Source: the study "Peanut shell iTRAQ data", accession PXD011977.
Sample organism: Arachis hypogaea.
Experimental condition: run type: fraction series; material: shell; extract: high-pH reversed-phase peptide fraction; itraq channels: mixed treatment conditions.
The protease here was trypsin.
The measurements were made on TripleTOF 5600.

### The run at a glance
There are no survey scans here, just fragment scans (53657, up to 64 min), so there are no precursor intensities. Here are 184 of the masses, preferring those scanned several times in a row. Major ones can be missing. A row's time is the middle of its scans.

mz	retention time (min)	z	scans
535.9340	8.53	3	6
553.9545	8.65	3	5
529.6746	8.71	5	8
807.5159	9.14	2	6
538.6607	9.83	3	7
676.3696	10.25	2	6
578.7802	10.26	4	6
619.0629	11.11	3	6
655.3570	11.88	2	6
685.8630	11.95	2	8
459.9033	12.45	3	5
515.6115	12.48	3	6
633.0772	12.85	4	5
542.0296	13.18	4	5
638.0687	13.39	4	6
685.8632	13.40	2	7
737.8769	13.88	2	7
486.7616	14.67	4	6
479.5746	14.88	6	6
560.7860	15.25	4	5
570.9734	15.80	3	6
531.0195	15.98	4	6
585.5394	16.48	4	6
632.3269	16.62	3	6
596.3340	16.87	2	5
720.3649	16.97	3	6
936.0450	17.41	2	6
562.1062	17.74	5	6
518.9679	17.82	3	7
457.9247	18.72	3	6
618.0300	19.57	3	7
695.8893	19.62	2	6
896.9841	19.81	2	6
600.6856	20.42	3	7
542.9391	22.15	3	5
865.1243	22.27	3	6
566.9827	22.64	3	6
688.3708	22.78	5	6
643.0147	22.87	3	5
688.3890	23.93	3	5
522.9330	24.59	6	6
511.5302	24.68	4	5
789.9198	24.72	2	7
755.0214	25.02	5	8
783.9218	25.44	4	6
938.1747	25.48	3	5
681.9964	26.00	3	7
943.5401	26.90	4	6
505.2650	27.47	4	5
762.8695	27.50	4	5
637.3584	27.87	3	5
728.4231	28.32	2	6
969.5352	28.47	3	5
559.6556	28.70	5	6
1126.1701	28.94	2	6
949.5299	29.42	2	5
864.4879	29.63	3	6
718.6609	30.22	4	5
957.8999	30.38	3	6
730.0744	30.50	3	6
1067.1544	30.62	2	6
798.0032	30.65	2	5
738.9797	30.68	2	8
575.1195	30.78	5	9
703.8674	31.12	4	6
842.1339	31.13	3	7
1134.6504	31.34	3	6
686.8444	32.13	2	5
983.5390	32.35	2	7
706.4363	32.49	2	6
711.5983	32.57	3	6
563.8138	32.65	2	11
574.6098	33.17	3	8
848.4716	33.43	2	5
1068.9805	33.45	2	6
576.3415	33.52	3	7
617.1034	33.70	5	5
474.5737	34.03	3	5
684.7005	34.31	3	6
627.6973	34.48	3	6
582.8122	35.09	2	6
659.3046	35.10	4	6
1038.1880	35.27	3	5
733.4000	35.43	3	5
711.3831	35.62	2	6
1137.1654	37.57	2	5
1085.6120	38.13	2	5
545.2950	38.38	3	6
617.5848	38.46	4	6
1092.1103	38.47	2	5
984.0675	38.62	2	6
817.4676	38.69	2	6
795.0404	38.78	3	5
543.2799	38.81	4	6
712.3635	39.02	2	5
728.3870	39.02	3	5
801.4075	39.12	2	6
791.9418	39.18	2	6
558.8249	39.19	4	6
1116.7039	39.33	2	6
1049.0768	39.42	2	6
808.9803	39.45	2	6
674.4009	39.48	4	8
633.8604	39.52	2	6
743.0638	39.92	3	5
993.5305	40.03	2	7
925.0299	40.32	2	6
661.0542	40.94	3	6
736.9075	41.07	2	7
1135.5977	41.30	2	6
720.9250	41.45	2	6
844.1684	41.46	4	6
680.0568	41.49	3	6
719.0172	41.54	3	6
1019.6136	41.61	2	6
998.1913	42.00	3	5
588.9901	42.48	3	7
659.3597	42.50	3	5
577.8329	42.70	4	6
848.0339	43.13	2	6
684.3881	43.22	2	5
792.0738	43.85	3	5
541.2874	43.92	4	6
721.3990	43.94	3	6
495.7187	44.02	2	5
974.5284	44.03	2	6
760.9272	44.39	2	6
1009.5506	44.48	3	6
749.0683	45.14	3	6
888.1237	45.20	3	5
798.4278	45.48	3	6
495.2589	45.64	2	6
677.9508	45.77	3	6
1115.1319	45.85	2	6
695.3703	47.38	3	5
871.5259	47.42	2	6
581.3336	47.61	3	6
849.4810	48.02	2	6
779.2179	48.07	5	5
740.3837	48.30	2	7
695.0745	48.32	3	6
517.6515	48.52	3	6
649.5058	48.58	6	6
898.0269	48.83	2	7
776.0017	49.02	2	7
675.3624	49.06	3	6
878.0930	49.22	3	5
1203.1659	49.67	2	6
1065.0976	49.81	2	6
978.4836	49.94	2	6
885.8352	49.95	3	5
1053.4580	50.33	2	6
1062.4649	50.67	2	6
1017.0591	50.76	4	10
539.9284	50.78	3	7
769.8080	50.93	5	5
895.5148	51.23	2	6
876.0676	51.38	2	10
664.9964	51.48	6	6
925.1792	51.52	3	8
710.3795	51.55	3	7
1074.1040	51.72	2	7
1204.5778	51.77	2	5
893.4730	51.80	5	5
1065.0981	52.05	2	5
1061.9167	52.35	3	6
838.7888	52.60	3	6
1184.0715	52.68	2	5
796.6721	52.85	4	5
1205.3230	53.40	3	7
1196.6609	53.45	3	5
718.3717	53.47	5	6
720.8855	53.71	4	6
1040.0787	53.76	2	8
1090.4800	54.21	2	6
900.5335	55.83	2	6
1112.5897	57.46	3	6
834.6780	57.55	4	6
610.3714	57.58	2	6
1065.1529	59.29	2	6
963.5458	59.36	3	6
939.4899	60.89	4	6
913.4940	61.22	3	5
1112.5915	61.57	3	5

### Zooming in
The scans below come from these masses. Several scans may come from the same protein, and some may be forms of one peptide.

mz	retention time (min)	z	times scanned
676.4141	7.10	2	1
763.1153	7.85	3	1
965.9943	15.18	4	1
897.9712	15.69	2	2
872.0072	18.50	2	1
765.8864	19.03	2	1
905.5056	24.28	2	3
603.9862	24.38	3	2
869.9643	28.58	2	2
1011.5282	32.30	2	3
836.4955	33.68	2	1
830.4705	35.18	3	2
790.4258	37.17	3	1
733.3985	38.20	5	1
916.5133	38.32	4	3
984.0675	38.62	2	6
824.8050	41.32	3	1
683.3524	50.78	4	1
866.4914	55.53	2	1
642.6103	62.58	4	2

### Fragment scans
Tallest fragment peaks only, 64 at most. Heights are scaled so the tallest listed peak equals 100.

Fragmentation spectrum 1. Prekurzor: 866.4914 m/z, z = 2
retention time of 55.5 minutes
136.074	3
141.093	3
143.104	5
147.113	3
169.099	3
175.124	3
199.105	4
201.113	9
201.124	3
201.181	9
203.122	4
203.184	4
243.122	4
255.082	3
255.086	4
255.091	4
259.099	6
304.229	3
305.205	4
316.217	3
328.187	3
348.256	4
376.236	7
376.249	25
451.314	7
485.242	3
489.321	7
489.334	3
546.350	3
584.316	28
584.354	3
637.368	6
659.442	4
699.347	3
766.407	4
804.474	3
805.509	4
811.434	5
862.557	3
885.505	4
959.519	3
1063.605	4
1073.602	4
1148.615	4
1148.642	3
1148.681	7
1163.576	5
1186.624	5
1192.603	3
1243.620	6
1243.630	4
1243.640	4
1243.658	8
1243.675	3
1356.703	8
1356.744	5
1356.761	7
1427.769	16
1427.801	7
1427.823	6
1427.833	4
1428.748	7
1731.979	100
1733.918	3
Candidates, best first:
- [iTRAQ8plex]-AIGLNFIDVYFR	near certain
From: Probable quinone oxidoreductase (Ahy_B08g089706, A0A444XYM4)
Fragment annotation:
136.074  imm Y
328.187  int(IDV)
348.256  a1
376.249  b1
485.242  y3
489.334  b2
546.350  b3
584.316  y4
659.442  b4
699.347  y5
1148.681  b8
1186.624  y9
1243.640  y10
1356.744  y11
1731.979  precursor

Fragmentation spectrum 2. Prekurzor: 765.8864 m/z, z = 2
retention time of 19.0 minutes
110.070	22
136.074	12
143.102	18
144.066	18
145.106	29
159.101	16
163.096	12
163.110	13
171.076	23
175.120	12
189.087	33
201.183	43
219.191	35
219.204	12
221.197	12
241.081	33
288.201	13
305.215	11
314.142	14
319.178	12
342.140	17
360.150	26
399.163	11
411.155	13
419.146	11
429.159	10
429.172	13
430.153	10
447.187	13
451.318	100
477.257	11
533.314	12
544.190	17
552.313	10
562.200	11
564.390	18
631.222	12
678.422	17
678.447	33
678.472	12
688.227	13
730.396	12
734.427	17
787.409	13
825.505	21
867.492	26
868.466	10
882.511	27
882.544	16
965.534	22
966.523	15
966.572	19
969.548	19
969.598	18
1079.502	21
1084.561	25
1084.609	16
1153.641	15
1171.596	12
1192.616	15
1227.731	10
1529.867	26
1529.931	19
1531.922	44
Candidates, best first:
- [Acetyl]-TDTSDSGFNLK[iTRAQ8plex]	near certain
From: Nuclear pore complex protein NUP1 (Ahy_A07g032589, A0A445C747)
Fragment annotation:
144.066  b1
241.081  b2-H2O
305.215  cleaved tag
429.159  b4-H2O
451.318  y1
544.190  b5-H2O
562.200  b5
631.222  b6-H2O
678.447  y3
825.505  y4
882.544  y5
969.548  y6
1084.609  y7

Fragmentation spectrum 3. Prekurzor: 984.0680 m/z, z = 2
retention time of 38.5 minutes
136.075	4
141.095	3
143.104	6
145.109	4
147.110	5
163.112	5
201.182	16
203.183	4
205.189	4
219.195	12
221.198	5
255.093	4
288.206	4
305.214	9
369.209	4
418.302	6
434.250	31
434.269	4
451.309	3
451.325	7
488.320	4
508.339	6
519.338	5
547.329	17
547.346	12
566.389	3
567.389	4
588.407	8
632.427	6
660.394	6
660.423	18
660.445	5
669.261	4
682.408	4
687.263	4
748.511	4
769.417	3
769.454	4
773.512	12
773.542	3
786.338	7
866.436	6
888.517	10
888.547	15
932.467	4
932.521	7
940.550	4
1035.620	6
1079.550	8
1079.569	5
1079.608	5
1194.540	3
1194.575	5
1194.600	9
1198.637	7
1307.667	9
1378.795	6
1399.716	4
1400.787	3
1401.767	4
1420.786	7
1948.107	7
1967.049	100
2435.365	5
Candidates, best first:
- [iTRAQ8plex]-ELLIDFYSSSGK[iTRAQ8plex]	near certain
From: Protein argonaute (Ahy_A07g031552, A0A445C479)
Fragment annotation:
136.075  imm Y
305.214  cleaved tag
434.250  b1
451.325  y1
508.339  y2
519.338  a2
547.346  b2
632.427  a3
660.423  b3
682.408  y4
769.454  y5
773.512  b4
888.547  b5
932.521  y6
1035.620  b6
1079.569  y7
1194.600  y8
1307.667  y9
1420.786  y10

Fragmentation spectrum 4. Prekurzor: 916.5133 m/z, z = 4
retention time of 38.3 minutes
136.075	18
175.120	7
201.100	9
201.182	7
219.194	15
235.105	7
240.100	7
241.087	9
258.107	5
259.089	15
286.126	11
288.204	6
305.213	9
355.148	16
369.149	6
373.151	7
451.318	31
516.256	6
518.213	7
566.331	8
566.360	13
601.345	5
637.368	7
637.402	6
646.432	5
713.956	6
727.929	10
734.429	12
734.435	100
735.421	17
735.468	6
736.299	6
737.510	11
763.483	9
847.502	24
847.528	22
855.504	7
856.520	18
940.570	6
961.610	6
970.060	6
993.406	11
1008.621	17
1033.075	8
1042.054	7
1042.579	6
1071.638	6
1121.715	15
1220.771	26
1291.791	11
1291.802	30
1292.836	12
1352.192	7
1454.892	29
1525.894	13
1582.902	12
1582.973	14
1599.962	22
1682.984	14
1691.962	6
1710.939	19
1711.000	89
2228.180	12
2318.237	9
Candidates, best first:
- [iTRAQ8plex]-K[iTRAQ8plex]VGDLVAYAGQPMGSYAEEQILPADK[iTRAQ8plex]	near certain
From: Probable quinone oxidoreductase (Ahy_B08g089706, A0A444XYM4)
Fragment annotation:
136.075  imm Y
240.100  int(EQ-H2O)
258.107  int(EQ)
305.213  cleaved tag
373.151  int(PMGS)
451.318  y1
637.402  b7-H2O²⁺
734.435  y4
737.510  b1
847.502  b11-NH3²⁺
847.528  y5
970.060  b13²⁺
1008.621  b4
1033.075  b15-H2O²⁺
1071.638  y7-NH3
1121.715  b5
1220.771  b6
1291.802  b7
1352.192  b20²⁺
1454.892  b8
1525.894  b9
1582.973  b10
1711.000  b11
2228.180  b16-H2O

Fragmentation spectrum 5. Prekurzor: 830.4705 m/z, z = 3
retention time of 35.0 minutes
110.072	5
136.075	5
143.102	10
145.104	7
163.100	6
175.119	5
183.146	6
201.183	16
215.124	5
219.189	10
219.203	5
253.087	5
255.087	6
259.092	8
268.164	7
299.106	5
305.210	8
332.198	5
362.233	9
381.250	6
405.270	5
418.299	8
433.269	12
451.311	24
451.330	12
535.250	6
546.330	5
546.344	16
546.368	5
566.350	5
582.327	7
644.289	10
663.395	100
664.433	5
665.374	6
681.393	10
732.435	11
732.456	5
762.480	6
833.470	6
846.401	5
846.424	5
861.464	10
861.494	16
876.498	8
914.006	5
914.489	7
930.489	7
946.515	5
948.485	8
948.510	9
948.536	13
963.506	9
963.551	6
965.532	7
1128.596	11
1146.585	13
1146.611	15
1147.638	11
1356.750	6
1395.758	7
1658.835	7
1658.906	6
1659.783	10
Candidates, best first:
- [iTRAQ8plex]-GAIWESPTPLGLSNVPDK[iTRAQ8plex]	near certain
From: Nuclear pore complex protein NUP1 (Ahy_A07g032589, A0A445C747)
Fragment annotation:
268.164  int(PLG)
305.210  cleaved tag
332.198  y3²⁺
362.233  b1
381.250  int(PLGL)
405.270  a2
433.269  b2
451.311  y1
546.344  b3
566.350  y2
663.395  y3
732.435  b4
762.480  y4
861.464  b5
876.498  y5
930.489  b6-H2O
946.515  y6-NH3
948.510  b6
963.506  y15-H2O²⁺
963.551  y6
1128.596  b8-H2O
1146.611  b8
1356.750  b10
1395.758  b11-H2O

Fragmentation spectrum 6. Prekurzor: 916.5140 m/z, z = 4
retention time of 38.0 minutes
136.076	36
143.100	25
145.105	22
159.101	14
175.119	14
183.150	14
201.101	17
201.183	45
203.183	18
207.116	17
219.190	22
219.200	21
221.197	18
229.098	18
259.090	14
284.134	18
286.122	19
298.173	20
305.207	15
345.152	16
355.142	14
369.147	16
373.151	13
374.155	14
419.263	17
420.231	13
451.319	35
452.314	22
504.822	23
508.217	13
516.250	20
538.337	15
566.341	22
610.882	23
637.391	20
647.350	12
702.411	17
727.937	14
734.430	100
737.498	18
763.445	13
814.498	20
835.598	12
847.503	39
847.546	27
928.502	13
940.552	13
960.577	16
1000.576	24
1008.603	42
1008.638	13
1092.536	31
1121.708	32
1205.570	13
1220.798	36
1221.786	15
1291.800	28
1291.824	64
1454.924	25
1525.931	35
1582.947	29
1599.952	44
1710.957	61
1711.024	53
The same precursor as scan 4 and at about the same time. The peaks in common include that scan's b4, b5, b6, b7, b10, b11, y1 and y4.
Candidates, best first:
- [iTRAQ8plex]-K[iTRAQ8plex]VGDLVAYAGQPMGSYAEEQILPADK[iTRAQ8plex]	near certain
From: Probable quinone oxidoreductase (Ahy_B08g089706, A0A444XYM4)
Fragment annotation:
136.076  imm Y
286.122  int(PMG)
451.319  y1
504.822  b4²⁺
566.341  y2
637.391  y3
727.937  b8²⁺
734.430  y4
847.503  y5
1008.638  b4
1121.708  b5
1220.798  b6
1291.824  b7
1525.931  b9
1582.947  b10
1711.024  b11

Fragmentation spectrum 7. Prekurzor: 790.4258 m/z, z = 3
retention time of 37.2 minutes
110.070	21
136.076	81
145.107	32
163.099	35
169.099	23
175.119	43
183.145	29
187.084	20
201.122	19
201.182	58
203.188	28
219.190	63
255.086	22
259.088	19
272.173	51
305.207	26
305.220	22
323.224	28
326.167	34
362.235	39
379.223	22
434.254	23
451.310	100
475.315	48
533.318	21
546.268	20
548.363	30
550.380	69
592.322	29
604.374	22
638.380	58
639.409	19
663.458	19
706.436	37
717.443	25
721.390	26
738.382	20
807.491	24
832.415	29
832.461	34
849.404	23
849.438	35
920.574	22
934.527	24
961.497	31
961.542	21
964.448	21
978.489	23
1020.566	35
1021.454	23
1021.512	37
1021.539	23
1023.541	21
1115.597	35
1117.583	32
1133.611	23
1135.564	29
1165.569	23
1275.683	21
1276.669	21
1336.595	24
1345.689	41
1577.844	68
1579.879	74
Candidates, best first:
- [iTRAQ8plex]-ESAEQN[Deamidated]GLSDIEQLVK[iTRAQ8plex]	near certain
From: Nuclear pore complex protein NUP1 (Ahy_A07g032589, A0A445C747)
Fragment annotation:
434.254  b1
451.310  y1
550.380  y2
592.322  b3
663.458  y3
832.415  b5-NH3
849.438  b5
920.574  y5
964.448  b6
1021.454  b7
1336.595  b10

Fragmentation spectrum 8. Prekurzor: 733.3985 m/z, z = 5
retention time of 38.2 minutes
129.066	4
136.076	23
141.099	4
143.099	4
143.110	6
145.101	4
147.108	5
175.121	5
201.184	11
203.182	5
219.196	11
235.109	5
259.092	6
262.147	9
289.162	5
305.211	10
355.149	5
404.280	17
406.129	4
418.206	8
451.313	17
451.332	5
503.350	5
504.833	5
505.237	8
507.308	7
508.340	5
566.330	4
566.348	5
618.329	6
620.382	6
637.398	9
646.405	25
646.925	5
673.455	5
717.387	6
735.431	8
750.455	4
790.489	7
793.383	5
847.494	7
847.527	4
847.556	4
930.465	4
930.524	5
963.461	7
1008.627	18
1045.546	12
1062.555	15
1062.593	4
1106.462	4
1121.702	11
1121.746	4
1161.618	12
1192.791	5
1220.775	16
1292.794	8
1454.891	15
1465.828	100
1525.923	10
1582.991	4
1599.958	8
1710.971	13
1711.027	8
Same neutral mass as scan 4, in a different charge state and at about the same time. Shared peaks include that scan's b4, b5, b6, b8, b9, b11, y1 and y5.
Candidates, best first:
- [iTRAQ8plex]-K[iTRAQ8plex]VGDLVAYAGQPMGSYAEEQILPADK[iTRAQ8plex]	very likely
From: Probable quinone oxidoreductase (Ahy_B08g089706, A0A444XYM4)
Fragment annotation:
136.076  imm Y
305.211  cleaved tag
451.313  y1
566.348  y2
637.398  b7-H2O²⁺
646.405  b7²⁺
847.494  b11-NH3²⁺
847.527  y5
1008.627  b4
1121.702  b5
1192.791  a6
1220.775  b6
1454.891  b8
1525.923  b9
1711.027  b11
Apparently also in the isolation window: [iTRAQ8plex]-VVAVFIDENR, charge 2, m/z 733.41; its peaks: y1 175.121, y2 289.162, y3 418.206, b2 503.350, b4 673.455, y6 793.383, y9 1062.555

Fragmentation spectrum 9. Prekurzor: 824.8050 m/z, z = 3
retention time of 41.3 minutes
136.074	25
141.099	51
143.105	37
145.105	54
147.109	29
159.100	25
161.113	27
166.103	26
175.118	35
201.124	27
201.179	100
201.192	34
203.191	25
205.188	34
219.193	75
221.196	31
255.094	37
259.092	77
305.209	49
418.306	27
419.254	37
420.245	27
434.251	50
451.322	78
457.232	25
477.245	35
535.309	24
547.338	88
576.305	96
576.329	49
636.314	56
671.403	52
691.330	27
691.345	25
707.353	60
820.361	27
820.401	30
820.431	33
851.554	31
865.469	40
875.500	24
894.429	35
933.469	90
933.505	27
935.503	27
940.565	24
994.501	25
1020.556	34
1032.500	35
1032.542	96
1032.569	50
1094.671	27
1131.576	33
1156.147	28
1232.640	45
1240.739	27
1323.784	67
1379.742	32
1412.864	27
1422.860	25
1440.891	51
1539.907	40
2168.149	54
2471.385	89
Candidates, best first:
- [iTRAQ8plex]-NK[iTRAQ8plex]LEFTVVLEDVTSNR	near certain
From: Protein argonaute (Ahy_A07g031552, A0A445C479)
Fragment annotation:
175.118  y1
305.209  cleaved tag
419.254  b1
477.245  y4
547.338  b4²⁺
576.305  y5
671.403  b6²⁺
691.330  y6
851.554  b2
933.469  y8
1032.542  y9
1232.640  y11
1240.739  b5
1323.784  b6-H2O
1379.742  y12
1412.864  a7
1422.860  b7-H2O
1440.891  b7
1539.907  b8

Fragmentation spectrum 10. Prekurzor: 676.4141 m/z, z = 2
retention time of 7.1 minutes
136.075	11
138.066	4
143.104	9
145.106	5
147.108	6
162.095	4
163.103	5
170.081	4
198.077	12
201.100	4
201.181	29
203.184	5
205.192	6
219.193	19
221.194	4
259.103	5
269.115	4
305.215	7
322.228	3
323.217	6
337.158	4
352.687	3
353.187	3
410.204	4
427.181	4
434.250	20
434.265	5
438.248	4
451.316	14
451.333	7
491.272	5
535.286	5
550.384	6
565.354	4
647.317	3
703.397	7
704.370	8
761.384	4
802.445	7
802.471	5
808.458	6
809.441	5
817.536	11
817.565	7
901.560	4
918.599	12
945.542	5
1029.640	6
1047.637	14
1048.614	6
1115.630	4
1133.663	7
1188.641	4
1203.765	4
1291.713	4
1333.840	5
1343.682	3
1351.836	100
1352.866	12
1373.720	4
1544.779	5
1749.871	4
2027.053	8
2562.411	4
Candidates, best first:
- [iTRAQ8plex]-ETPAVVK[iTRAQ8plex]	near certain
From: Cytochrome c oxidase subunit 5b-2 (Ahy_A09g046626, A0A445BQC1)
Fragment annotation:
434.250  b1
451.316  y1
550.384  y2
703.397  b4
802.471  b5
817.536  y5
901.560  y6-NH3
918.599  y6
1351.836  precursor

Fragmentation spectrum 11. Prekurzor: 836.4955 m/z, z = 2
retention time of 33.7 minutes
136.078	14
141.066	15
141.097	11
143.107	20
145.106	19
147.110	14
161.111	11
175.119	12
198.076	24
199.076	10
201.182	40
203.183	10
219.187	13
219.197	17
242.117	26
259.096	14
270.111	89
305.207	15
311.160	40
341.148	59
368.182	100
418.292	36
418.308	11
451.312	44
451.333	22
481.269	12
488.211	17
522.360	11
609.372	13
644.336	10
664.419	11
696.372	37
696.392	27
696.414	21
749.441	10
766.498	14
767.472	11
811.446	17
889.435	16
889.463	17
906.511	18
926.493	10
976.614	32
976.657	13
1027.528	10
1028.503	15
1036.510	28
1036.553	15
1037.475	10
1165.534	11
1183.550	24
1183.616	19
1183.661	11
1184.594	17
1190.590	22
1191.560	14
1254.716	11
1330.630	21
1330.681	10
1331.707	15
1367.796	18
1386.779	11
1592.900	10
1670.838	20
Candidates, best first:
- [iTRAQ8plex]-LYDPLPFAK[iTRAQ8plex]	near certain
From: Nuclear pore complex protein NUP1 (Ahy_A07g032589, A0A445C747)
Fragment annotation:
136.078  imm Y
418.292  b1
451.312  y1
522.360  y2
696.392  b3
749.441  y4-NH3
906.511  b5
976.614  y6
1254.716  y8

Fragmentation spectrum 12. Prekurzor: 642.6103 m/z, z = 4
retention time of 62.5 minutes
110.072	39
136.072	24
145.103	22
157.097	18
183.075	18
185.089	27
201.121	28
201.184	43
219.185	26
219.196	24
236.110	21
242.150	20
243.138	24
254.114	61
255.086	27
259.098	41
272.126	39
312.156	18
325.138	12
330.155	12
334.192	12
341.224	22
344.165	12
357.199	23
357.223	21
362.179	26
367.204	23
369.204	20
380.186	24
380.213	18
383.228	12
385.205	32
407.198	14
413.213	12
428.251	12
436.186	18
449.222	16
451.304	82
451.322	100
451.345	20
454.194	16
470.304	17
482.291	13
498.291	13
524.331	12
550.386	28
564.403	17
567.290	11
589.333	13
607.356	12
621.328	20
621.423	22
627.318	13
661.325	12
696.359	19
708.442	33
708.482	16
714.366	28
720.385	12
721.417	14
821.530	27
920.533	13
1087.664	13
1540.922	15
Candidates, best first:
- [Acetyl]-SAPSSLIESLVLQLHEISAVK[iTRAQ8plex]	very likely
From: Uridine 5'-monophosphate synthase (Ahy_A04g018402, A0A445DDJ7)
Fragment annotation:
110.072  imm H
183.075  b2-H2O
385.205  int(PSSL)
451.322  y1
454.194  b5-H2O
498.291  int(PSSLI)
550.386  y2
621.423  y3
708.442  y4
821.530  y5
1540.922  y11

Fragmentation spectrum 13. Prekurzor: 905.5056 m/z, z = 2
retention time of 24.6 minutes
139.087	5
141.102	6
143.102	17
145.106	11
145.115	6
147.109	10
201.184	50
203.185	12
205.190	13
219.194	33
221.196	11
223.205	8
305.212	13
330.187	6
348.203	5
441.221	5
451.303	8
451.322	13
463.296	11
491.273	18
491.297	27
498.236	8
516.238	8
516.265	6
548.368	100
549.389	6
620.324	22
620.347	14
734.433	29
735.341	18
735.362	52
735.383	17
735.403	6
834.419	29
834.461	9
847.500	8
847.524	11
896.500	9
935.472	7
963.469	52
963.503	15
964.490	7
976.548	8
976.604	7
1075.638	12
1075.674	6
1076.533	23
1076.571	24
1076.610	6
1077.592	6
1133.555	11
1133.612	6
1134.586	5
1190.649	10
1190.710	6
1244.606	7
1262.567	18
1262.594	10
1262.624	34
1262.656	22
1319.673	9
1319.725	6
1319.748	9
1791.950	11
Candidates, best first:
- [iTRAQ8plex]-WEDVEIGEPK[iTRAQ8plex]	near certain
From: Probable quinone oxidoreductase (Ahy_B08g089706, A0A444XYM4)
Fragment annotation:
305.212  cleaved tag
451.322  y1
463.296  a1
491.297  b1
548.368  y2
620.324  b2
734.433  y4
735.362  b3
834.419  b4
847.524  y5
896.500  precursor-H2O²⁺
935.472  a5
963.469  b5
976.548  y6
1075.638  y7
1076.571  b6
1190.649  y8
1244.606  b8-H2O
1262.624  b8
1319.725  y9

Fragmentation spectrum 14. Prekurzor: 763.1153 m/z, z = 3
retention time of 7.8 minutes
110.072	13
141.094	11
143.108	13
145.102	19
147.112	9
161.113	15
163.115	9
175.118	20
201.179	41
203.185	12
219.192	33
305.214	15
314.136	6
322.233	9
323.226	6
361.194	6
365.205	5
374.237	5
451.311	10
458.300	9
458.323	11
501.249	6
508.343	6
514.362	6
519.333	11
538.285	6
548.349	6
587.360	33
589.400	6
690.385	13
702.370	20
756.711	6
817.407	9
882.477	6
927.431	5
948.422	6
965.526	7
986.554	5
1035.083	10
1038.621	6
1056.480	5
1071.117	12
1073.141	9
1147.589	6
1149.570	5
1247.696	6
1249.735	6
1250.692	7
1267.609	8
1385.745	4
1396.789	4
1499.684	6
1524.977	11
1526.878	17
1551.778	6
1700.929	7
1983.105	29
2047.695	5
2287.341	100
Candidates, best first:
- [iTRAQ8plex]-K[iTRAQ8plex]VSDK[iTRAQ8plex]DDEGIIR	near certain
From: Protein argonaute (Ahy_A07g031552, A0A445C479)
Fragment annotation:
175.118  y1
458.300  y4
587.360  y5
702.370  y6
817.407  y7
1038.621  b4
1983.105  b10-NH3

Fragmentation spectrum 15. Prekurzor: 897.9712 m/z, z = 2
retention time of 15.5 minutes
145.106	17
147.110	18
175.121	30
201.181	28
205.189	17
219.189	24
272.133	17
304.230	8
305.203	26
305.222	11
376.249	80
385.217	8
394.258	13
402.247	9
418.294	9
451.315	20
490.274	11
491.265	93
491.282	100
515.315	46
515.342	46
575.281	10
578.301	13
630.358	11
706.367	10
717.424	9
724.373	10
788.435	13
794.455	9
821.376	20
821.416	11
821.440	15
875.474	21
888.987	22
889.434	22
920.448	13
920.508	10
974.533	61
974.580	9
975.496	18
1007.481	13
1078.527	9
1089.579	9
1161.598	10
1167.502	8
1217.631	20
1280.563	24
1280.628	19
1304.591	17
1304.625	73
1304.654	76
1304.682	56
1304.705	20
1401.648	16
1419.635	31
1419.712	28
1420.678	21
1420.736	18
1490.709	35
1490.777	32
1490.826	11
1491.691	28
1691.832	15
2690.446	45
Candidates, best first:
- [iTRAQ8plex]-AN[Deamidated]SGADVSASDLINR	very likely
From: Arf-GAP domain-containing protein (Ahy_A01g004093, A0A445EVC7)
Fragment annotation:
175.121  y1
272.133  y2-NH3
376.249  b1
385.217  y3-NH3
402.247  y3
491.282  b2
578.301  b3
630.358  y5
706.367  b5
788.435  y7
875.474  y8
889.434  precursor-NH3²⁺
920.448  b7
974.533  y9
1007.481  b8
1078.527  b9
1217.631  y12
1304.654  y13
1401.648  y14-H2O

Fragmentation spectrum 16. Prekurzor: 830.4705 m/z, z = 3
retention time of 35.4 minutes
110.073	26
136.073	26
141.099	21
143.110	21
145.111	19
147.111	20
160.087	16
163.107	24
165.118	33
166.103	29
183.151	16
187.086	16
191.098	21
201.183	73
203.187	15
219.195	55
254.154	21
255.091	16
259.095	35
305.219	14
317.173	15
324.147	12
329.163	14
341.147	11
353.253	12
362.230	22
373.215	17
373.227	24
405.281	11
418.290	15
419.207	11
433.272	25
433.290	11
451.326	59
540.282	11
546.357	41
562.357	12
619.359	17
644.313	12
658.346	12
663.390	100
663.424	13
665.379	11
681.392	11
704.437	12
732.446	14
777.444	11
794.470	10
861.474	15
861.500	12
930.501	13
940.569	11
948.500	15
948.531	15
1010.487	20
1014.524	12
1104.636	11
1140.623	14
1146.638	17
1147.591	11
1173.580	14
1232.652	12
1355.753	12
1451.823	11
Same precursor as scan 5 and at about the same time. The peaks in common include that scan's b1, b2, b3, b4, b5, b6 and y3.
Candidates, best first:
- [iTRAQ8plex]-GAIWESPTPLGLSNVPDK[iTRAQ8plex]	very likely
From: Nuclear pore complex protein NUP1 (Ahy_A07g032589, A0A445C747)
Fragment annotation:
362.230  b1
373.227  y4-NH3²⁺
405.281  a2
433.272  b2
451.326  y1
546.357  b3
663.390  y3
704.437  a4
732.446  b4
861.474  b5
930.501  b6-H2O
948.500  b6

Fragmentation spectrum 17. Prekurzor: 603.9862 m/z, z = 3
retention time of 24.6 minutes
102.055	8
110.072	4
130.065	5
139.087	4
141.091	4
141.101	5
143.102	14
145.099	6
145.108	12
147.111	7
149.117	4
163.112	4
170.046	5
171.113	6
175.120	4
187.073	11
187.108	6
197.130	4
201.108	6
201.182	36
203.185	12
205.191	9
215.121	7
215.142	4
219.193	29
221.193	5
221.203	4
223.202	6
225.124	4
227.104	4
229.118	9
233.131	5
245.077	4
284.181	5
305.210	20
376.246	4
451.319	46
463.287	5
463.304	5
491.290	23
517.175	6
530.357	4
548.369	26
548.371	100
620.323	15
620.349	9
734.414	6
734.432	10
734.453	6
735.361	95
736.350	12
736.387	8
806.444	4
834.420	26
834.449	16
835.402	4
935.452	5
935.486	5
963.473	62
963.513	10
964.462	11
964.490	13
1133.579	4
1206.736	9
Same neutral mass as scan 13, at another charge and at about the same time. The peaks in common include scan 13's b1, b3, b4, b5, y1, y2 and y4.
Candidates, best first:
- [iTRAQ8plex]-WEDVEIGEPK[iTRAQ8plex]	near certain
From: Probable quinone oxidoreductase (Ahy_B08g089706, A0A444XYM4)
Fragment annotation:
102.055  imm E
171.113  int(IG)
187.073  int(GE)
227.104  int(EP)
229.118  int(VE)
245.077  int(ED)
451.319  y1
491.290  b1
530.357  y2-H2O
548.371  y2
734.432  y4
735.361  b3
834.420  b4
963.473  b5
1133.579  b7

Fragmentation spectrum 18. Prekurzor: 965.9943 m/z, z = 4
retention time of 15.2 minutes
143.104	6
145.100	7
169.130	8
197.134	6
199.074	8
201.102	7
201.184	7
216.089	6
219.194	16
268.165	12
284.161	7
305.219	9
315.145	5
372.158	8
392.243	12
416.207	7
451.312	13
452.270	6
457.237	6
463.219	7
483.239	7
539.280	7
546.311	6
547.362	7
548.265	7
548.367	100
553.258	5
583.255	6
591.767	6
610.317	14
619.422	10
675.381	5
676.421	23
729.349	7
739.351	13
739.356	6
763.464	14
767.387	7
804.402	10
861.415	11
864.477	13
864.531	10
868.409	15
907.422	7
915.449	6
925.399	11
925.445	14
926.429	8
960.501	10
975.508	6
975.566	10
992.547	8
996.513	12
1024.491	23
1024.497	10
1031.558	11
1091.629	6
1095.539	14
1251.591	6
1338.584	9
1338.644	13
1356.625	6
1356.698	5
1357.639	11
Candidates, best first:
- [iTRAQ8plex]-SM[Oxidation]AEEGVASSSPVASQSSQGAN[Deamidated]GLSEVQTSGAPK[iTRAQ8plex]	toss-up
- [iTRAQ8plex]-SM[Oxidation]AEEGVASSSPVASQSSQGANGLSEVQTSGAPK[iTRAQ8plex] picked at isotope +1	toss-up
From: Arf-GAP domain-containing protein (Ahy_A01g004093, A0A445EVC7)
Fragment annotation, taking the likeliest candidate:
268.165  int(PVA)
284.161  int(SPV)
392.243  b1
451.312  y1
539.280  b2
548.367  y2
610.317  b3
676.421  y4
739.356  b4
763.464  y5
804.402  b5-CH4SO
868.409  b5
907.422  b6-H2O
1024.491  b7
1091.629  y8
1095.539  b8
1251.591  b10-H2O
1356.625  b11

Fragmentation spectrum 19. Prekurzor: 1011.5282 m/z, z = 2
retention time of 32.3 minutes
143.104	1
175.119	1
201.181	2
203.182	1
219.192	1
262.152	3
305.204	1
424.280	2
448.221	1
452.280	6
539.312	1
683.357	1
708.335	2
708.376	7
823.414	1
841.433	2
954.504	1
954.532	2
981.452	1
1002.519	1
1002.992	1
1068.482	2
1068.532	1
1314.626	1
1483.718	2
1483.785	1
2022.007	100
Candidates, best first:
- [iTRAQ8plex]-FSGSSAISSADLFGESR	near certain
From: Arf-GAP domain-containing protein (Ahy_A01g004093, A0A445EVC7)
Fragment annotation:
175.119  y1
262.152  y2
424.280  a1
448.221  y4
452.280  b1
539.312  b2
683.357  b4
708.376  y6
823.414  b6-H2O
841.433  b6
954.532  b7
981.452  y9
1002.519  precursor-H2O²⁺
1002.992  precursor-NH3²⁺
1068.482  y10
1314.626  b11
1483.718  y15
2022.007  precursor

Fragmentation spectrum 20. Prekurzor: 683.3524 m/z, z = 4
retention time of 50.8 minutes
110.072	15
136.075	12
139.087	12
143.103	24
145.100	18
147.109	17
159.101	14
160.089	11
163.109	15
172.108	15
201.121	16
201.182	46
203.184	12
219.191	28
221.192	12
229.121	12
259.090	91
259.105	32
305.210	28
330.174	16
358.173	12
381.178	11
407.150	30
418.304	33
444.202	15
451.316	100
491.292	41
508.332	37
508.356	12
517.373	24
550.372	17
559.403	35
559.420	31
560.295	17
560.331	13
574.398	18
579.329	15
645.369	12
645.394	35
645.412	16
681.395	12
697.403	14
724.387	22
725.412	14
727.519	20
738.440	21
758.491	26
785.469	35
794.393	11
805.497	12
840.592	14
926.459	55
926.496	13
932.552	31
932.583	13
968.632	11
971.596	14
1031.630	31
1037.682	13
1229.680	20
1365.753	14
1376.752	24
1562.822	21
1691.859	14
Candidates, best first:
- [iTRAQ8plex]-WSFSNLEDAFEEGGVLHGK[iTRAQ8plex]	near certain
From: Protein HEAT INTOLERANT 4-like (Ahy_B08g092213, A0A444Y3A6)
Fragment annotation:
110.072  imm H
451.316  y1
491.292  b1
508.332  y2
645.394  y3
697.403  a3
724.387  y11²⁺
758.491  y4
926.459  b5
971.596  y7
1229.680  y9
1376.752  y10
1562.822  y12
1691.859  y13

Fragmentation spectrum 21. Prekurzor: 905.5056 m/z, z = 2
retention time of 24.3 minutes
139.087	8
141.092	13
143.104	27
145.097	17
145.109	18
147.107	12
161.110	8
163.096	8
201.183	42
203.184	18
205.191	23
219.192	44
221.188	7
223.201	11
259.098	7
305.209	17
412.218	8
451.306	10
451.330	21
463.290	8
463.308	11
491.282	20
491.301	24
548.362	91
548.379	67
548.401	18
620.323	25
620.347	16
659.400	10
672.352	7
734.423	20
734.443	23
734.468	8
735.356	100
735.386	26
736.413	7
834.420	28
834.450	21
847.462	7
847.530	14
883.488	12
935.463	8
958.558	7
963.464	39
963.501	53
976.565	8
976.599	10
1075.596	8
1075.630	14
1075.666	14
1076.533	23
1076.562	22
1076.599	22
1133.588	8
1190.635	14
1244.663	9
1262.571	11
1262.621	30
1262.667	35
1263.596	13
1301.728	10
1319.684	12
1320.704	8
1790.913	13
The same precursor as scan 13 and at about the same time. Shared peaks include that scan's b6, b8, y2, y4, y5, y6, y7 and y8.
Candidates, best first:
- [iTRAQ8plex]-WEDVEIGEPK[iTRAQ8plex]	near certain
From: Probable quinone oxidoreductase (Ahy_B08g089706, A0A444XYM4)
Fragment annotation:
463.290  a1
491.301  b1
548.379  y2
620.323  b2
659.400  y3-H2O
734.443  y4
735.356  b3
834.420  b4
847.530  y5
958.558  y6-H2O
963.464  b5
976.565  y6
1075.630  y7
1076.562  b6
1133.588  b7
1190.635  y8
1262.621  b8
1319.684  y9

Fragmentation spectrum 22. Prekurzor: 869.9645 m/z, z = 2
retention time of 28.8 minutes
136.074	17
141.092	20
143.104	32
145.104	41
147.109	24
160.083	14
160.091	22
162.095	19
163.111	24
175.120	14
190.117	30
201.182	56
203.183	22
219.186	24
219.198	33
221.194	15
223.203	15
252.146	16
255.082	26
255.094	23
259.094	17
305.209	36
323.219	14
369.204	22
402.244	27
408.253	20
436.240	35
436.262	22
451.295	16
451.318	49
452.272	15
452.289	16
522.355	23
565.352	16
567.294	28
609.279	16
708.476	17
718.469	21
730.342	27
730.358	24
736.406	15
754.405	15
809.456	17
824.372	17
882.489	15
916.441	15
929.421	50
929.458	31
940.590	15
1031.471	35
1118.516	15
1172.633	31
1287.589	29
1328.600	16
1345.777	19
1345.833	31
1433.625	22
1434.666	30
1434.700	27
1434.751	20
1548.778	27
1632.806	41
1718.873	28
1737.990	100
Candidates, best first:
- [iTRAQ8plex]-MMYWDSVAK[iTRAQ8plex]	near certain
From: Protein-lysine N-methyltransferase Ahy_B04g071885 (Ahy_B04g071885, A0A444ZLW1)
Fragment annotation:
136.074  imm Y
408.253  a1
436.262  b1
451.318  y1
522.355  y2
567.294  b2
730.358  b3
916.441  b4
1031.471  b5
1118.516  b6
1172.633  y7

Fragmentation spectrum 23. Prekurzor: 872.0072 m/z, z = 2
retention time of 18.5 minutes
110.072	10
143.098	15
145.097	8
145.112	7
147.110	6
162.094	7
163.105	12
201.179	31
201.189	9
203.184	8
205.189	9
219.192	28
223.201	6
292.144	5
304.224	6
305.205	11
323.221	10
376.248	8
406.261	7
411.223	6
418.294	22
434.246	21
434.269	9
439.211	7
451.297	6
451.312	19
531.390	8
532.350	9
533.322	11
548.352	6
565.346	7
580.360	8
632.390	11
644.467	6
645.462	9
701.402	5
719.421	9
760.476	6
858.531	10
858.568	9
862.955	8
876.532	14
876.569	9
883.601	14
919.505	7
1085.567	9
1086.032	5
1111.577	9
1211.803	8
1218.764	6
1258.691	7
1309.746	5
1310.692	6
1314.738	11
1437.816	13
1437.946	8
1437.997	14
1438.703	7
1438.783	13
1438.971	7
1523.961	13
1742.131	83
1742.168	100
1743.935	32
Candidates, best first:
- [iTRAQ8plex]-EVVSAEMIEK[iTRAQ8plex]	very likely
From: Glycosyltransferase (Ahy_B09g096031, A0A444XIE1)
Fragment annotation:
406.261  a1
451.312  y1
533.322  b2
580.360  y2
632.390  b3
701.402  b4-H2O
719.421  b4
919.505  b6
1111.577  y7
1309.746  y9

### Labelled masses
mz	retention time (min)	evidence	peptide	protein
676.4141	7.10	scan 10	[iTRAQ8plex]-ETPAVVK[iTRAQ8plex]	Cytochrome c oxidase subunit 5b-2 (A0A445BQC1)
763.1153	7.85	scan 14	[iTRAQ8plex]-K[iTRAQ8plex]VSDK[iTRAQ8plex]DDEGIIR	Protein argonaute (A0A445C479)
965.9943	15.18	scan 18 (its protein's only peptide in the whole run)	[iTRAQ8plex]-SM[Oxidation]AEEGVASSSPVASQSSQGAN[Deamidated]GLSEVQTSGAPK[iTRAQ8plex] (uncertain)	Arf-GAP domain-containing protein (A0A445EVC7) (rests on one peptide)
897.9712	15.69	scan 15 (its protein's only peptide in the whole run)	[iTRAQ8plex]-AN[Deamidated]SGADVSASDLINR	Arf-GAP domain-containing protein (A0A445EVC7) (rests on one peptide)
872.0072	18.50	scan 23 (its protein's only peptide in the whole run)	[iTRAQ8plex]-EVVSAEMIEK[iTRAQ8plex]	Glycosyltransferase (A0A444XIE1) (rests on one peptide)
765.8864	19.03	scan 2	[Acetyl]-TDTSDSGFNLK[iTRAQ8plex]	Nuclear pore complex protein NUP1 (A0A445C747)
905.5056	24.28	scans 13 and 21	[iTRAQ8plex]-WEDVEIGEPK[iTRAQ8plex]	Probable quinone oxidoreductase (A0A444XYM4)
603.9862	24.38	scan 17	[iTRAQ8plex]-WEDVEIGEPK[iTRAQ8plex]	Probable quinone oxidoreductase (A0A444XYM4)
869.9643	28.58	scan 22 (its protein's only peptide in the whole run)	[iTRAQ8plex]-MMYWDSVAK[iTRAQ8plex]	Protein-lysine N-methyltransferase Ahy_B04g071885 (A0A444ZLW1) (rests on one peptide)
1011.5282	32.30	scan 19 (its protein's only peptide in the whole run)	[iTRAQ8plex]-FSGSSAISSADLFGESR	Arf-GAP domain-containing protein (A0A445EVC7) (rests on one peptide)
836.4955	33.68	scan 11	[iTRAQ8plex]-LYDPLPFAK[iTRAQ8plex]	Nuclear pore complex protein NUP1 (A0A445C747)
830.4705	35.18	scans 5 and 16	[iTRAQ8plex]-GAIWESPTPLGLSNVPDK[iTRAQ8plex]	Nuclear pore complex protein NUP1 (A0A445C747)
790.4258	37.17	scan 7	[iTRAQ8plex]-ESAEQN[Deamidated]GLSDIEQLVK[iTRAQ8plex]	Nuclear pore complex protein NUP1 (A0A445C747)
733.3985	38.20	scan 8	[iTRAQ8plex]-K[iTRAQ8plex]VGDLVAYAGQPMGSYAEEQILPADK[iTRAQ8plex]	Probable quinone oxidoreductase (A0A444XYM4)
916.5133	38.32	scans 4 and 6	[iTRAQ8plex]-K[iTRAQ8plex]VGDLVAYAGQPMGSYAEEQILPADK[iTRAQ8plex]	Probable quinone oxidoreductase (A0A444XYM4)
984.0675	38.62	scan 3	[iTRAQ8plex]-ELLIDFYSSSGK[iTRAQ8plex]	Protein argonaute (A0A445C479)
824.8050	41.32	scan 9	[iTRAQ8plex]-NK[iTRAQ8plex]LEFTVVLEDVTSNR	Protein argonaute (A0A445C479)
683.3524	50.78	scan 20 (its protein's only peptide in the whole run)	[iTRAQ8plex]-WSFSNLEDAFEEGGVLHGK[iTRAQ8plex]	Protein HEAT INTOLERANT 4-like (A0A444Y3A6) (rests on one peptide)
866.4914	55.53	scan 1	[iTRAQ8plex]-AIGLNFIDVYFR	Probable quinone oxidoreductase (A0A444XYM4)
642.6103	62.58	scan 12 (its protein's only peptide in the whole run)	[Acetyl]-SAPSSLIESLVLQLHEISAVK[iTRAQ8plex]	Uridine 5'-monophosphate synthase (A0A445DDJ7) (rests on one peptide)

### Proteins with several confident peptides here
- Scans 1, 4, 6, 8, 13, 17 and 21: 3 peptides of Probable quinone oxidoreductase (Ahy_B08g089706, A0A444XYM4). These scans cover residues 69-78, 88-99 and 131-156 of its 370 residues.
- Scans 2, 5, 7, 11 and 16: 4 peptides of Nuclear pore complex protein NUP1 (Ahy_A07g032589, A0A445C747). These scans cover residues 2-12, 24-39, 103-120 and 165-173 of its 684 residues.
- Scans 3, 9 and 14: 3 peptides of Protein argonaute (Ahy_A07g031552, A0A445C479). These scans cover residues 134-149 and 695-718 of its 911 residues.
- Scans 15, 18 and 19: 3 peptides of Arf-GAP domain-containing protein (Ahy_A01g004093, A0A445EVC7). These scans cover residues 76-109 and 288-319 of its 358 residues.